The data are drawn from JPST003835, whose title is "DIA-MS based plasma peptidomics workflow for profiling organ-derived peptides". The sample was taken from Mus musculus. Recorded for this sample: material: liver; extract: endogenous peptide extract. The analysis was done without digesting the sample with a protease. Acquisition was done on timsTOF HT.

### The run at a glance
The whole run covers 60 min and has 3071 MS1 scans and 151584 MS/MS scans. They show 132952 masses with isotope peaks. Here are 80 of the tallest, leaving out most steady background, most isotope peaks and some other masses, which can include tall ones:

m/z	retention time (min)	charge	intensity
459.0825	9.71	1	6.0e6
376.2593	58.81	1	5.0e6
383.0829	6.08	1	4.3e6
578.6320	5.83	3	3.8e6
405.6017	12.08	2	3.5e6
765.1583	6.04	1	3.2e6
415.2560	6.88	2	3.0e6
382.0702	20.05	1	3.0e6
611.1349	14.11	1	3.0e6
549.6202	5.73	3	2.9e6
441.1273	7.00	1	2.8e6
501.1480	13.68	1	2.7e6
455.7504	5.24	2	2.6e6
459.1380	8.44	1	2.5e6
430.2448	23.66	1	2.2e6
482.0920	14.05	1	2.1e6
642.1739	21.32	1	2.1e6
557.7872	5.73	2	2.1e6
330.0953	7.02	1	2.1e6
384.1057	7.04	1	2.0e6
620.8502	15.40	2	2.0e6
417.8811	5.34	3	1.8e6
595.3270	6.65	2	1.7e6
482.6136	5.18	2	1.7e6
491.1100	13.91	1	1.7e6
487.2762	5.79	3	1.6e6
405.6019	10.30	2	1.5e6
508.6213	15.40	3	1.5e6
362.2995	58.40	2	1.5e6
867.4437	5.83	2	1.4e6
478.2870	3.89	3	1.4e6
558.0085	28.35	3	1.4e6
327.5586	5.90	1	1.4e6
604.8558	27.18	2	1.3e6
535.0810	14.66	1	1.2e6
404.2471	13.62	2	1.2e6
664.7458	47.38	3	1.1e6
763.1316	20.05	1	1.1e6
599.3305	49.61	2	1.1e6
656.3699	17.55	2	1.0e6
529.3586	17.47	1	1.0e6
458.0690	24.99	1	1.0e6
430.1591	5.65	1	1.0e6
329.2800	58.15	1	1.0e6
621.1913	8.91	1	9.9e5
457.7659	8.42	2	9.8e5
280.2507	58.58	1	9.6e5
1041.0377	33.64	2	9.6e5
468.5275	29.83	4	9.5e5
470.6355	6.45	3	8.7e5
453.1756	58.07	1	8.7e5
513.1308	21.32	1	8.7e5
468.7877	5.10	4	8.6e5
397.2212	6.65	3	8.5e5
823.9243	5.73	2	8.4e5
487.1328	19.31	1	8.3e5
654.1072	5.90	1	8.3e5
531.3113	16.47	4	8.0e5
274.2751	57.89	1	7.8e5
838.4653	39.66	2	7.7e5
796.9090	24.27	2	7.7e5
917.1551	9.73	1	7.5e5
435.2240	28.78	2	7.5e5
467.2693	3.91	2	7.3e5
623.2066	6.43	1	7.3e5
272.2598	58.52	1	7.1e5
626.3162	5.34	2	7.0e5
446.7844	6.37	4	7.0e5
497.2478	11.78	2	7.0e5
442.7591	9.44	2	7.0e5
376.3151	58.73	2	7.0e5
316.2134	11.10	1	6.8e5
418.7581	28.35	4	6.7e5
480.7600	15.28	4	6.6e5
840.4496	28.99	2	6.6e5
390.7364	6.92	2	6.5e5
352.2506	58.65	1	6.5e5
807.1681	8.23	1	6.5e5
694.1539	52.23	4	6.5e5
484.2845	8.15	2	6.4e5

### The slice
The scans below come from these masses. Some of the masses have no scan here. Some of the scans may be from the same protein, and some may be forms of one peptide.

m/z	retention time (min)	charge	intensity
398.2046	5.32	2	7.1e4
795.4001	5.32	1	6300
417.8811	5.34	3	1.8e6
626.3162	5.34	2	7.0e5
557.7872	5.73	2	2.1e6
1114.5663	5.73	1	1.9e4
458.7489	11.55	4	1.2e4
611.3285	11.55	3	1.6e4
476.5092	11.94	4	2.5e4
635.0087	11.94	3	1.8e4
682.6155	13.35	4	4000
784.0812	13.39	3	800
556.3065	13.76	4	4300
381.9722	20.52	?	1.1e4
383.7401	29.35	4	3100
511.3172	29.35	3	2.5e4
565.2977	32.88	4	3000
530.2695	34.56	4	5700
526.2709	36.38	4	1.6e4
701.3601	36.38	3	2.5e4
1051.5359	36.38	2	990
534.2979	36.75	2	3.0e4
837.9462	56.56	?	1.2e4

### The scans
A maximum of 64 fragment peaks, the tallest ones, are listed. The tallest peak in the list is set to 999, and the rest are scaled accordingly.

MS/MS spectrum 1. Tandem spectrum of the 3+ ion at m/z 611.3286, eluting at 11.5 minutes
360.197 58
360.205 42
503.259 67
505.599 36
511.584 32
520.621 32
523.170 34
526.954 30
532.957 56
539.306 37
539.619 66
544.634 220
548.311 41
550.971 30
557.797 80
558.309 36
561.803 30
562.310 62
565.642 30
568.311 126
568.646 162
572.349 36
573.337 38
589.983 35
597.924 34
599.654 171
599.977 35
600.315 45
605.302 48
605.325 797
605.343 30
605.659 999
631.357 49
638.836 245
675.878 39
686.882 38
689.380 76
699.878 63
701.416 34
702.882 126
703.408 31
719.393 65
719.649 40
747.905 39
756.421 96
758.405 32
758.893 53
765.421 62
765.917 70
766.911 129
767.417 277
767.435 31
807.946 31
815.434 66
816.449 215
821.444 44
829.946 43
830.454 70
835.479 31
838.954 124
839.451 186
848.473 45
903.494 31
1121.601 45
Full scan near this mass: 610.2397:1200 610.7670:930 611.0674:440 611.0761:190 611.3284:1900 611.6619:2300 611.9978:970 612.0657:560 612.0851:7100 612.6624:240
Top hit: EAVQKSRTVDSKSLFH
Certainty: confident
Labelled peaks: 503.259 y4, 544.634 y14^3, 557.797 b10^2, 568.311 y15^3, 568.646 y15^3 isotope, 605.325 precursor-H2O^3, 605.659 precursor-NH3^3, 631.357 y5, 638.836 y11^2, 699.878 b13-H2O^2, 702.882 y12^2, 756.421 b14-H2O^2, 758.405 y13-NH3^2, 765.421 b14^2, 765.917 b14^2 isotope, 766.911 y13^2, 807.946 y14-NH3^2, 816.449 y14^2, 829.946 b15-H2O^2, 830.454 b15-H2O^2 isotope, 838.954 b15^2, 839.451 b15^2 isotope

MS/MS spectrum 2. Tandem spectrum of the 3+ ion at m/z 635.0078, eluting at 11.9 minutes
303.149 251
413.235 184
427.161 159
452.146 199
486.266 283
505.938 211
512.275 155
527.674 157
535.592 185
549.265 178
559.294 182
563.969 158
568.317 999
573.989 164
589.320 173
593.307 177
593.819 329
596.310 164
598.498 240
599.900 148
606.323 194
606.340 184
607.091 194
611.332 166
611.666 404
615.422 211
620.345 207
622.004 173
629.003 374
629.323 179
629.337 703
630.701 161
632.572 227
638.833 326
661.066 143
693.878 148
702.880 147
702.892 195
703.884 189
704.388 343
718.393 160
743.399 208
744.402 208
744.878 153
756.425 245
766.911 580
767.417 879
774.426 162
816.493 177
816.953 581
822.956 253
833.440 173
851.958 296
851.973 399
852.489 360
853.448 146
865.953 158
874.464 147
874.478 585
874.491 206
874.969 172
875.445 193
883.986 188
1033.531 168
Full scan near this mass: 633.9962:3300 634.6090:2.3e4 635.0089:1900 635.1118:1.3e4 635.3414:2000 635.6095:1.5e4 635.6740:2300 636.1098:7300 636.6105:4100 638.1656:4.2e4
Against scan 1, the neutral mass is about 71.04 Da heavier. The peaks in common include that scan's y11^2, y12^2 and y13^2. Shifted by that mass, divided by the ion's charge: scan 1's b10^2 to 593.307 (b11^2 here), b15^2 to 874.464 (b16^2 here), y14^2 to 851.958 (y15^2 here).
Top hit: AEAVQKSRTVDSKSLFH
Certainty: confident
Labelled peaks: 303.149 y2, 486.266 b9^2, 593.307 b11^2, 629.003 precursor-H2O^3, 629.337 precursor-NH3^3, 638.833 y11^2, 693.878 y12-H2O^2, 702.880 y12^2, 718.393 y6, 744.402 b14^2, 766.911 y13^2, 767.417 y13^2 isotope, 851.958 y15^2, 853.448 b8-NH3, 865.953 b16-NH3^2, 874.464 b16^2, 874.969 b16^2 isotope, 1033.531 y9

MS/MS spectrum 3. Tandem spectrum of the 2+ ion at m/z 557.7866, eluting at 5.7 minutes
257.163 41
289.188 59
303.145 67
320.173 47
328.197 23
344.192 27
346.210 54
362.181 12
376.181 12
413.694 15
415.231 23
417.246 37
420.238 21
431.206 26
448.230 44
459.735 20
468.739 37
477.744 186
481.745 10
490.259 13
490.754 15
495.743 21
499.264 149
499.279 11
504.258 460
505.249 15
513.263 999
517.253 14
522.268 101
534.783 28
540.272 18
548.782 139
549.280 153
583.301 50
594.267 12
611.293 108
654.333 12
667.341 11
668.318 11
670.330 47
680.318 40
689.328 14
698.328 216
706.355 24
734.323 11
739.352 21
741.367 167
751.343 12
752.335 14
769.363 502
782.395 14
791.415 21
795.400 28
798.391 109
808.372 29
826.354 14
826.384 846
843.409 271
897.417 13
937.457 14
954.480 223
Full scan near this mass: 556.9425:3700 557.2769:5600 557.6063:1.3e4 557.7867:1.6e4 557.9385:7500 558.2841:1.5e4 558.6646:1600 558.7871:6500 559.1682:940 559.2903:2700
Top hit: YRQYSAGKAA
Certainty: confident
Labelled peaks: 257.163 int. AGK, 289.188 y3, 303.145 b2-NH3, 320.173 b2, 328.197 y4-H2O, 344.192 int. SAGK, 346.210 y4, 376.181 b6-H2O^2, 413.694 b7^2, 417.246 y5, 420.238 a3, 431.206 b3-NH3, 448.230 b3, 468.739 b8-H2O^2, 477.744 b8^2, 504.258 b9-H2O^2, 513.263 b9^2, 548.782 precursor-H2O^2, 549.280 precursor-H2O^2 isotope, 583.301 a4, 594.267 b4-NH3, 611.293 b4, 667.341 y7, 670.330 a5, 680.318 b5-H2O, 698.328 b5, 741.367 a6, 752.335 b6-NH3, 769.363 b6, 795.400 y8, 798.391 a7, 808.372 b7-H2O, 826.384 b7, 937.457 b8-NH3, 954.480 b8

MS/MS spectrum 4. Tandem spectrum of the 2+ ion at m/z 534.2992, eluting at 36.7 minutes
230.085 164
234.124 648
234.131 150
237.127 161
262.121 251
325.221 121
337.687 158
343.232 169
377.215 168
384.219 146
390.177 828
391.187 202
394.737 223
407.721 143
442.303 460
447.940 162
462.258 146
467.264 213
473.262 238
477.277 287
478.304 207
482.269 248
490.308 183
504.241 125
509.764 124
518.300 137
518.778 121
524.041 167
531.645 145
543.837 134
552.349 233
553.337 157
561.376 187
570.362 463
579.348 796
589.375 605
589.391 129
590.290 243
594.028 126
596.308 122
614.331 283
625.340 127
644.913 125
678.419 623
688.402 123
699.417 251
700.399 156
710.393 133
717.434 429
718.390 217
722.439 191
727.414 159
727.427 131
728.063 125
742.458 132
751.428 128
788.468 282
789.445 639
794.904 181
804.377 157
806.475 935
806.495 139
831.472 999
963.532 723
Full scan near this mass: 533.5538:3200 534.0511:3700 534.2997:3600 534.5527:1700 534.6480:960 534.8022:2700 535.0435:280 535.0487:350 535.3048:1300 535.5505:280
Top hit: NFQVTKLFA
Certainty: confident
Labelled peaks: 234.124 a2, 237.127 y2, 262.121 b2, 325.221 int. TKL-H2O, 343.232 int. TKL, 390.177 b3, 394.737 y7-H2O^2, 442.303 int. VTKL, 477.277 y8^2, 478.304 y4, 579.348 y5, 590.290 b5, 678.419 y6, 718.390 b6, 788.468 y7-H2O, 789.445 y7-NH3, 806.475 y7, 831.472 b7

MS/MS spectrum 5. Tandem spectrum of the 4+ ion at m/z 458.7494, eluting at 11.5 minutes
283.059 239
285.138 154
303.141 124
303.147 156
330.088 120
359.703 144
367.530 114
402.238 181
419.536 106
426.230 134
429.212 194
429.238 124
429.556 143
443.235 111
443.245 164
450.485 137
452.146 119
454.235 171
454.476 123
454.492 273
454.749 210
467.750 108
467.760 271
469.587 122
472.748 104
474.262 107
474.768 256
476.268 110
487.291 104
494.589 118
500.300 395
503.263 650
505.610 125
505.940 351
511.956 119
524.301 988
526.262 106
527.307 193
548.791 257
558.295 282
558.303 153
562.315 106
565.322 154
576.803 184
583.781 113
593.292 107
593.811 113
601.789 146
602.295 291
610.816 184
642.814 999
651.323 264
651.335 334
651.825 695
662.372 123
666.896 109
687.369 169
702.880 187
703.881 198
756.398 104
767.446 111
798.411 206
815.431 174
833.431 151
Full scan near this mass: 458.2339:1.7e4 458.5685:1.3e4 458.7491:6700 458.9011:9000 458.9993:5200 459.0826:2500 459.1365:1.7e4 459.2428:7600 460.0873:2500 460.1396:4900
Top hit: EAVQKSRTVDSKSLFH
Certainty: fairly confident
Labelled peaks: 285.138 y2-H2O, 303.147 y2, 359.703 y6^2, 426.230 y11^3, 454.492 precursor-NH3^4, 503.263 y4, 548.791 b10-H2O^2, 702.880 y12^2, 756.398 b14-H2O^2, 833.431 y7

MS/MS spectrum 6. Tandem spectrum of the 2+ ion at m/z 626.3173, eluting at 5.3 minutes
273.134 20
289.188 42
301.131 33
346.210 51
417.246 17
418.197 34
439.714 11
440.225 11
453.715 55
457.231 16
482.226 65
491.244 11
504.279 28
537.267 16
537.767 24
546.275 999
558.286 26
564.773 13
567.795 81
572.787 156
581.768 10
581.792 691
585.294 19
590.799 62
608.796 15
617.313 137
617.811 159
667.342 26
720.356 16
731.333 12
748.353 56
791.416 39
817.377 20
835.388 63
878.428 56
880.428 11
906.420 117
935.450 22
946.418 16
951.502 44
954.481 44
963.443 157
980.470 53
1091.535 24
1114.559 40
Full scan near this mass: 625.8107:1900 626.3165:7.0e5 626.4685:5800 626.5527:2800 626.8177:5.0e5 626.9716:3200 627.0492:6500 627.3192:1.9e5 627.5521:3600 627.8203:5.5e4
Relative to scan 3, this peptide measures about 137.06 Da heavier. Recurring here: scan 3's y3, y4, y5 and y7. Moved by the same mass: scan 3's b2 to 457.231 (b3 here), b3 to 585.294 (b4 here), b4 to 748.353 (b5 here), b5 to 835.388 (b6 here), b6 to 906.420 (b7 here).
Top hit: HYRQYSAGKAA
Certainty: confident
Labelled peaks: 273.134 a2, 289.188 y3, 301.131 b2, 346.210 y4, 417.246 y5, 418.197 b6^2, 453.715 b7^2, 457.231 b3, 482.226 b8^2, 504.279 y6, 537.267 b9-H2O^2, 546.275 b9^2, 572.787 b10-H2O^2, 581.792 b10^2, 585.294 b4, 617.313 precursor-H2O^2, 617.811 precursor-H2O^2 isotope, 667.342 y7, 720.356 a5, 731.333 b5-NH3, 748.353 b5, 817.377 b6-H2O, 835.388 b6, 878.428 a7, 906.420 b7, 935.450 a8, 946.418 b8-NH3, 951.502 y9, 963.443 b8, 1091.535 b9, 1114.559 y10

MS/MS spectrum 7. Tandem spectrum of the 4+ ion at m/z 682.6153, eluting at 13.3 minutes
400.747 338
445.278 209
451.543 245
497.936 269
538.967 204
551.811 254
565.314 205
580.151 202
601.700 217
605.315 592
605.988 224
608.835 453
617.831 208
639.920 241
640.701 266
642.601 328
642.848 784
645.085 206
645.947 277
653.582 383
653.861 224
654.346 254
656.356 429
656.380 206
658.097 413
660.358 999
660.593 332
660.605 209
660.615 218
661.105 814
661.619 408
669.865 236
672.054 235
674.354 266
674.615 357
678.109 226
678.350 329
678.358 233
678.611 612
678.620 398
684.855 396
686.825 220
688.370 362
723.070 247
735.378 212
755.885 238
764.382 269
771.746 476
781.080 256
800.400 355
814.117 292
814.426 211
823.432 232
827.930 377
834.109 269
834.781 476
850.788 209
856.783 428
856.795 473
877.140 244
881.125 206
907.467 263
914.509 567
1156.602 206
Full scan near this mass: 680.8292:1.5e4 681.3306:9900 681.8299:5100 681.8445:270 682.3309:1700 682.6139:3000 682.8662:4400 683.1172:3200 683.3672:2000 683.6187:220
Top hit: VQKSRTVDSKSLFHYRQYSAGKAA
Certainty: tentative
Labelled peaks: 565.314 b10^2, 605.315 y16^3, 608.835 b11^2, 656.380 b12-H2O^2, 678.109 precursor-H2O^4, 678.358 precursor-NH3^4, 678.611 precursor-NH3^4 isotope, 834.109 y22^3, 907.467 y16^2, 914.509 b8

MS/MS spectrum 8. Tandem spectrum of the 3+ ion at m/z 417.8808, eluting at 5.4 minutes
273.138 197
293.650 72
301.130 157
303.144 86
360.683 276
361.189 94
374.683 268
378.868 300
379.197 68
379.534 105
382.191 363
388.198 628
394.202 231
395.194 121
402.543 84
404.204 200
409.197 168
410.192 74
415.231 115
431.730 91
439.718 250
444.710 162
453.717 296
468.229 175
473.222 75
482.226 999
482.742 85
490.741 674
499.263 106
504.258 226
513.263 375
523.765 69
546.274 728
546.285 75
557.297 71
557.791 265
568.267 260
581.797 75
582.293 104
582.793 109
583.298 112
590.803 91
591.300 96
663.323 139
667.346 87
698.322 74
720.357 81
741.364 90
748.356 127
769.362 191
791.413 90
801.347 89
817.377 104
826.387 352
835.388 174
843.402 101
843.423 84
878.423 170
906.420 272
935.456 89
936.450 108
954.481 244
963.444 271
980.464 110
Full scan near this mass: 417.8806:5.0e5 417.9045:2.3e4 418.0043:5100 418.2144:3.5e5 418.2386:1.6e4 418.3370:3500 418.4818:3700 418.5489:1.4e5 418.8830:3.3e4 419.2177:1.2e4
The same neutral mass as scan 6, in a different charge state and at about the same time. The peaks in common include scan 6's b6, b7, b7^2, b8, b8^2, b9^2, b10^2 and y7.
Top hit: HYRQYSAGKAA
Certainty: confident
Labelled peaks: 273.138 a2, 301.130 b2, 374.683 b5^2, 409.197 b6-H2O^2, 444.710 b7-H2O^2, 453.717 b7^2, 473.222 b8-H2O^2, 482.226 b8^2, 546.274 b9^2, 557.791 y10^2, 568.267 b4-NH3, 581.797 b10^2, 667.346 y7, 720.357 a5, 748.356 b5, 817.377 b6-H2O, 835.388 b6, 906.420 b7, 935.456 a8, 963.444 b8

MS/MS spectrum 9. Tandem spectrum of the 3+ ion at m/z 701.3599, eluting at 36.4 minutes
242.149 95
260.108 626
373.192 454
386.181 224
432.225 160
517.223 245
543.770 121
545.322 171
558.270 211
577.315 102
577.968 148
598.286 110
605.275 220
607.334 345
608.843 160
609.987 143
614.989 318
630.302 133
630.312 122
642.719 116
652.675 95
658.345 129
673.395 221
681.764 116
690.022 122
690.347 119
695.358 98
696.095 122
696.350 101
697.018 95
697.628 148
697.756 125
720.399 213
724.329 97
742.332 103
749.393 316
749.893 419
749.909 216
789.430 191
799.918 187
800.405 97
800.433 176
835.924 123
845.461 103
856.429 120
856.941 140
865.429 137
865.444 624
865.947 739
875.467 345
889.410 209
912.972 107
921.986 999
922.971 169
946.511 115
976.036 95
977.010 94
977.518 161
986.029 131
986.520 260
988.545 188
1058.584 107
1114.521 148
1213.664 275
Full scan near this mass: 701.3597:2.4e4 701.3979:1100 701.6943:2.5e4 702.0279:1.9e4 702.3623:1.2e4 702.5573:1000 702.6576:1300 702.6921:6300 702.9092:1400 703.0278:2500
Top hit: MQIMTHFPGAISDKIYIH
Certainty: confident
Labelled peaks: 242.149 int. QI, 260.108 b2, 373.192 b3, 386.181 int. THF, 432.225 y3, 517.223 int. MTHF, 605.275 b5, 607.334 y11^2, 614.989 y16^3, 673.395 y5, 695.358 precursor-H2O^3, 724.329 b6-H2O, 742.332 b6, 749.393 y13^2, 749.893 y13^2 isotope, 799.918 y14^2, 835.924 b15^2, 856.429 y15-H2O^2, 856.941 y15-NH3^2, 865.444 y15^2, 865.947 y15^2 isotope, 875.467 y7, 889.410 b7, 912.972 y16-H2O^2, 921.986 y16^2, 977.010 y17-H2O^2, 977.518 y17-H2O^2 isotope, 986.029 y17^2, 988.545 y8, 1114.521 b10, 1213.664 y11

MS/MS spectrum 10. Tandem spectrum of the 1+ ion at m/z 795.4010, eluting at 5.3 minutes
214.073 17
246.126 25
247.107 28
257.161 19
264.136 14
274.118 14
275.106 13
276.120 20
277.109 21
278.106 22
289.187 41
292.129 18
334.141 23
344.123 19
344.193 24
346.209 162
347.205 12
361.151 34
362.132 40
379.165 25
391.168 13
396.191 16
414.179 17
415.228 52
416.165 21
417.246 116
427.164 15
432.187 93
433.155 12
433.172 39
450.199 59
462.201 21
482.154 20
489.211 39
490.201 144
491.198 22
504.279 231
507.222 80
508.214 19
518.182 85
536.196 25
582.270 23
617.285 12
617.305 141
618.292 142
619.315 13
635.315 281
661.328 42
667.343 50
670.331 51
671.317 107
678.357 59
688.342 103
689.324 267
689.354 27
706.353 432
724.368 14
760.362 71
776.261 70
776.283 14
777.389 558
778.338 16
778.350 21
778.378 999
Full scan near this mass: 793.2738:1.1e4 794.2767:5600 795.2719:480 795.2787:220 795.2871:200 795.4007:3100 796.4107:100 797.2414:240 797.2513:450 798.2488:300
Compared with scan 3, this peptide measures about 319.16 Da lighter. Shared peaks include that scan's y3, y4, y5 and y7. Moved by the same mass: that scan's b4 to 292.129 (b2 here), b5 to 379.165 (b3 here), b6 to 450.199 (b4 here), b7 to 507.222 (b5 here), b8 to 635.315 (b6 here).
Top hit: QYSAGKAA
Certainty: confident
Labelled peaks: 257.161 int. AGK, 264.136 a2, 289.187 y3, 292.129 b2, 344.193 int. SAGK, 346.209 y4, 379.165 b3, 417.246 y5, 432.187 b4-H2O, 433.172 b4-NH3, 450.199 b4, 489.211 b5-H2O, 504.279 y6, 507.222 b5, 617.305 b6-H2O, 618.292 b6-NH3, 635.315 b6, 667.343 y7, 678.357 a7, 688.342 b7-H2O, 689.324 b7-NH3, 706.353 b7, 777.389 precursor-H2O, 778.378 precursor-NH3

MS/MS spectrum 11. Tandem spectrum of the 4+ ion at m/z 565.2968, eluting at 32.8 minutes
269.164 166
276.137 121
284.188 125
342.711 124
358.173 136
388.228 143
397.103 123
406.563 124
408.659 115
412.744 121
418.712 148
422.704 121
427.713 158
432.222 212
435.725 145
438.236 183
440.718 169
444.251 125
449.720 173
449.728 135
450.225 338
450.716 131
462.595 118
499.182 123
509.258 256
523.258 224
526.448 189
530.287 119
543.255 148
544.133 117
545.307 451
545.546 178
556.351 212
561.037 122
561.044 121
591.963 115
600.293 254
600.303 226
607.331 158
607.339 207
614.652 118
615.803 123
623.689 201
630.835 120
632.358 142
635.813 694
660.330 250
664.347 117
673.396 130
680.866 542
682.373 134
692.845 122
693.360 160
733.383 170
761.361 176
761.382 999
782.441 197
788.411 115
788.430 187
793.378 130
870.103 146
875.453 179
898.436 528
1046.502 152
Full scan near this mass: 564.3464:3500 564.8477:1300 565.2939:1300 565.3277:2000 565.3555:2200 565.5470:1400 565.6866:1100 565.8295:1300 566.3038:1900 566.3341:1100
Against scan 9, this peptide measures about 156.10 Da heavier. Recurring here: that scan's y3, y5, y7 and y11^2. Shifted by that mass: scan 9's b5 to 761.382 (b6 here), b6 to 898.436 (b7 here).
Top hit: RMQIMTHFPGAISDKIYIH
Certainty: confident
Labelled peaks: 269.164 y2, 432.222 y3, 438.236 y7^2, 440.718 b7-H2O^2, 449.720 b7^2, 523.258 b8^2, 530.287 y9^2, 545.307 y4, 561.037 precursor-NH3^4, 600.293 b10^2, 607.331 y11^2, 635.813 b11^2, 660.330 b5, 673.396 y5, 680.866 y12^2, 733.383 a6, 761.382 b6, 788.430 y6, 793.378 b14^2, 875.453 y7, 898.436 b7

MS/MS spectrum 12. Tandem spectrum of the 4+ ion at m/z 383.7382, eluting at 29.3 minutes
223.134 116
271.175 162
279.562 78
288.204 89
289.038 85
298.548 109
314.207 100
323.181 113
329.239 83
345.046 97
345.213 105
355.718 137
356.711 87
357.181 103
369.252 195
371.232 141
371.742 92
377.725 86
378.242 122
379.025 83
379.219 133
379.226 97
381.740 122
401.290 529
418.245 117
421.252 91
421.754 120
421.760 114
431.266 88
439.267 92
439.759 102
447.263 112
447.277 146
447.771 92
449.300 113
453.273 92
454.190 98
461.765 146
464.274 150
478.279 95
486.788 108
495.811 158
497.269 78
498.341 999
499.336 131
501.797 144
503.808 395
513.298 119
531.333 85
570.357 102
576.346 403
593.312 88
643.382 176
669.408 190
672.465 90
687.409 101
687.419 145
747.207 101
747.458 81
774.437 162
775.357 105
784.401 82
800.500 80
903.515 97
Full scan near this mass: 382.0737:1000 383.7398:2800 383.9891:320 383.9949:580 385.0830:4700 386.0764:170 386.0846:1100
Top hit: TVRTTKSFLPLLR
Certainty: confident
Labelled peaks: 271.175 y2-NH3, 288.204 y2, 371.232 y6-NH3^2, 379.219 b7-NH3^2, 401.290 y3, 453.273 b12^3, 498.341 y4, 669.408 b6-H2O, 687.419 b6, 774.437 b7, 903.515 b8-H2O

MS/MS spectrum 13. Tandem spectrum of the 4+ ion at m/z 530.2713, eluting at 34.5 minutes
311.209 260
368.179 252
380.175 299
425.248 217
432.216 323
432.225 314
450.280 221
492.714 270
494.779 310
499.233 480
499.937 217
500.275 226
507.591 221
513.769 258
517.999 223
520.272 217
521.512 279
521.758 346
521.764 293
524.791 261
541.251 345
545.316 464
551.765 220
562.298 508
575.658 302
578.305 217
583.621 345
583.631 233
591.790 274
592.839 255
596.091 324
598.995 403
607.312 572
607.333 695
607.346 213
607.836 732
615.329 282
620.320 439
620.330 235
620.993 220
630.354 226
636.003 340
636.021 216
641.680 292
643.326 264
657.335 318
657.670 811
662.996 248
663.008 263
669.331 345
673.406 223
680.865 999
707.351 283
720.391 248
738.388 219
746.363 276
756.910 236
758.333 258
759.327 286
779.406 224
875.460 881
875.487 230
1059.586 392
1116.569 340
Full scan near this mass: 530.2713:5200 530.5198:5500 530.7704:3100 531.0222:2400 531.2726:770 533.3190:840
Compared with scan 9, this peptide measures about 16.00 Da heavier. The peaks in common include scan 9's y3, y5, y7 and y11^2. Moved by the same mass: that scan's b6 to 758.333.
Top hit: M[+15.9949]QIMTHFPGAISDKIYIH
Certainty: tentative
Other candidates: MQIM[+15.9949]THFPGAISDKIYIH (tentative)
Labelled peaks, assuming the first: 432.225 y3, 494.779 y8^2, 499.937 y13^3, 500.275 y13^3 isotope, 545.316 y4, 607.333 y11^2, 607.836 y11^2 isotope, 657.670 y17^3, 673.406 y5, 680.865 y12^2, 758.333 b6, 875.460 y7, 1059.586 y9

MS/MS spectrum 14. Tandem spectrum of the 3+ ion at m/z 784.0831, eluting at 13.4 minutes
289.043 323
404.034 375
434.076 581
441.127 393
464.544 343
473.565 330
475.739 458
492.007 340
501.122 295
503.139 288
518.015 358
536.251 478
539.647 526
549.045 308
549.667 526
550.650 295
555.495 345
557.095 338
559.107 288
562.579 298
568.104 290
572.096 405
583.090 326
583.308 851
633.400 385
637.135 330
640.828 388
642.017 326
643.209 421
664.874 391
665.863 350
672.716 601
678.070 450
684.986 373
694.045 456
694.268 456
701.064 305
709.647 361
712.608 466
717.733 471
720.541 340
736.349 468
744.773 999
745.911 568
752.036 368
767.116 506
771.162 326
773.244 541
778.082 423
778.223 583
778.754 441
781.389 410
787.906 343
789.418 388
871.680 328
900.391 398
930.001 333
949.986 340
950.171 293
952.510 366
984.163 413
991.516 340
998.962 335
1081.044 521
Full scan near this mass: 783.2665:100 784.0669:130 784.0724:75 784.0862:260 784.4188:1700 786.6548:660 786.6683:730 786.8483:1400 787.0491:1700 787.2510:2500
Top hit: AEAVQKSRTVDSKSLFHYRQ
Certainty: tentative
Labelled peaks: 475.739 y7^2, 583.308 y9^2, 640.828 y10^2, 778.082 precursor-H2O^3

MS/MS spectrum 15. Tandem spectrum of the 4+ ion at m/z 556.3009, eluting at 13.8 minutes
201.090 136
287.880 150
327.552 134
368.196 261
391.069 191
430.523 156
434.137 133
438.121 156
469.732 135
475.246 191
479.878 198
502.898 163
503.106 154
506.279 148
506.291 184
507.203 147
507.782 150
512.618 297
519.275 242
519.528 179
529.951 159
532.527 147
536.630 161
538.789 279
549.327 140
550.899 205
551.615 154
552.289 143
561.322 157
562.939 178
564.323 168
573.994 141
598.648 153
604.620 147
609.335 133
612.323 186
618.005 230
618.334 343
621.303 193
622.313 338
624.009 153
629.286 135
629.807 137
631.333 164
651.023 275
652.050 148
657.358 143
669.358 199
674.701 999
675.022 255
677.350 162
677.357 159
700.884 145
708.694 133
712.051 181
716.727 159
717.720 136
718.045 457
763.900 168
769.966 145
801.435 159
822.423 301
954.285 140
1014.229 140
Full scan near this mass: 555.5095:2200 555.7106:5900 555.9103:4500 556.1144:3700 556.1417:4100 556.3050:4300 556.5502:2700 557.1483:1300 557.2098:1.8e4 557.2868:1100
Top hit: AEAVQKSRTVDSKSLFHYR
Certainty: confident
Labelled peaks: 201.090 b2, 368.196 y5^2, 475.246 y3, 506.279 y17^4, 519.275 y8^2, 609.335 b6-H2O, 618.005 y15^3, 618.334 y15^3 isotope, 622.313 y4, 651.023 y16^3, 674.701 y17^3, 700.884 b13^2, 717.720 y18^3, 822.423 y6

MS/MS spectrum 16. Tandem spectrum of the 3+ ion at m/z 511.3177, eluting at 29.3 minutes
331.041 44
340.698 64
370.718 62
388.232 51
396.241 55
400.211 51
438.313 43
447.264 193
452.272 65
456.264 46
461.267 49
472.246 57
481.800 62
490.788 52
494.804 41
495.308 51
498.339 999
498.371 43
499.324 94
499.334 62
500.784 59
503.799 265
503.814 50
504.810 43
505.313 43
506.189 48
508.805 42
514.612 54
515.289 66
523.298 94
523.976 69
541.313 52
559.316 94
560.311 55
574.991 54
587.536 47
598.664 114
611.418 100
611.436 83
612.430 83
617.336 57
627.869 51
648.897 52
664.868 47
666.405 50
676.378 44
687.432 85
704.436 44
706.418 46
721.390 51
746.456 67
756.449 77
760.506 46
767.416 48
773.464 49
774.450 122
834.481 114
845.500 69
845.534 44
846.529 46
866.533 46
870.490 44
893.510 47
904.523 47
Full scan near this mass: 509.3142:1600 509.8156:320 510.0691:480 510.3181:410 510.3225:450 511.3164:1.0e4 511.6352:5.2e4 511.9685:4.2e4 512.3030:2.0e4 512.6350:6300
Top hit: TVRTTKSFLPLLR
Certainty: confident
Labelled peaks: 461.267 b8^2, 498.339 y4, 505.313 precursor-H2O^3, 508.805 b9-H2O^2, 541.313 b5-H2O, 559.316 b5, 611.418 y5, 666.405 y11^2, 756.449 b7-H2O, 774.450 b7, 845.534 y7

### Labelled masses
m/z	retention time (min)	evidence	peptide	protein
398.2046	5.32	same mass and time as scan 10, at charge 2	QYSAGKAA	Cps1
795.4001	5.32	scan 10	QYSAGKAA	Cps1
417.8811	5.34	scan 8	HYRQYSAGKAA	Cps1
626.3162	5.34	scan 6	HYRQYSAGKAA	Cps1
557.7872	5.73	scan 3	YRQYSAGKAA	Cps1
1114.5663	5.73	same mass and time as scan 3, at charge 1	YRQYSAGKAA	Cps1
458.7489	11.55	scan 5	EAVQKSRTVDSKSLFH	Cps1
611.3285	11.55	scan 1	EAVQKSRTVDSKSLFH	Cps1
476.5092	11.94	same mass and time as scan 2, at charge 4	AEAVQKSRTVDSKSLFH	Cps1
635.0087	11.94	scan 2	AEAVQKSRTVDSKSLFH	Cps1
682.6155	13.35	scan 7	VQKSRTVDSKSLFHYRQYSAGKAA (uncertain)	Cps1, if the peptide is right
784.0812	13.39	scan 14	AEAVQKSRTVDSKSLFHYRQ (uncertain)	Cps1, if the peptide is right
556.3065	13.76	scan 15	AEAVQKSRTVDSKSLFHYR	Cps1
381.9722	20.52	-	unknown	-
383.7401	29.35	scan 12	TVRTTKSFLPLLR	Bdh1
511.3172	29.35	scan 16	TVRTTKSFLPLLR	Bdh1
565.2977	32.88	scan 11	RMQIMTHFPGAISDKIYIH	Bdh1
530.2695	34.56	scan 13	M[+15.9949]QIMTHFPGAISDKIYIH (site uncertain)	Bdh1
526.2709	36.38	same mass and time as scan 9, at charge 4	MQIMTHFPGAISDKIYIH	Bdh1
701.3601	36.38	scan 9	MQIMTHFPGAISDKIYIH	Bdh1
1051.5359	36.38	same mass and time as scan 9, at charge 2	MQIMTHFPGAISDKIYIH	Bdh1
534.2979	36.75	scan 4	NFQVTKLFA	Cps1
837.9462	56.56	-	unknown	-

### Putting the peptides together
- Scans 1, 2, 3, 4, 5, 6, 8, 10 and 15: 7 peptides of Carbamoyl-phosphate synthase [ammonia], mitochondrial (Cps1, Q8C196). These scans cover residues 1466-1500 of its 1500 residues. Scans 7 and 14 may belong here too.
- Scans 9, 11, 12, 13 and 16: 3 peptides of D-beta-hydroxybutyrate dehydrogenase, mitochondrial (Bdh1, Q80XN0). These scans cover residues 172-184 and 325-343 of its 343 residues.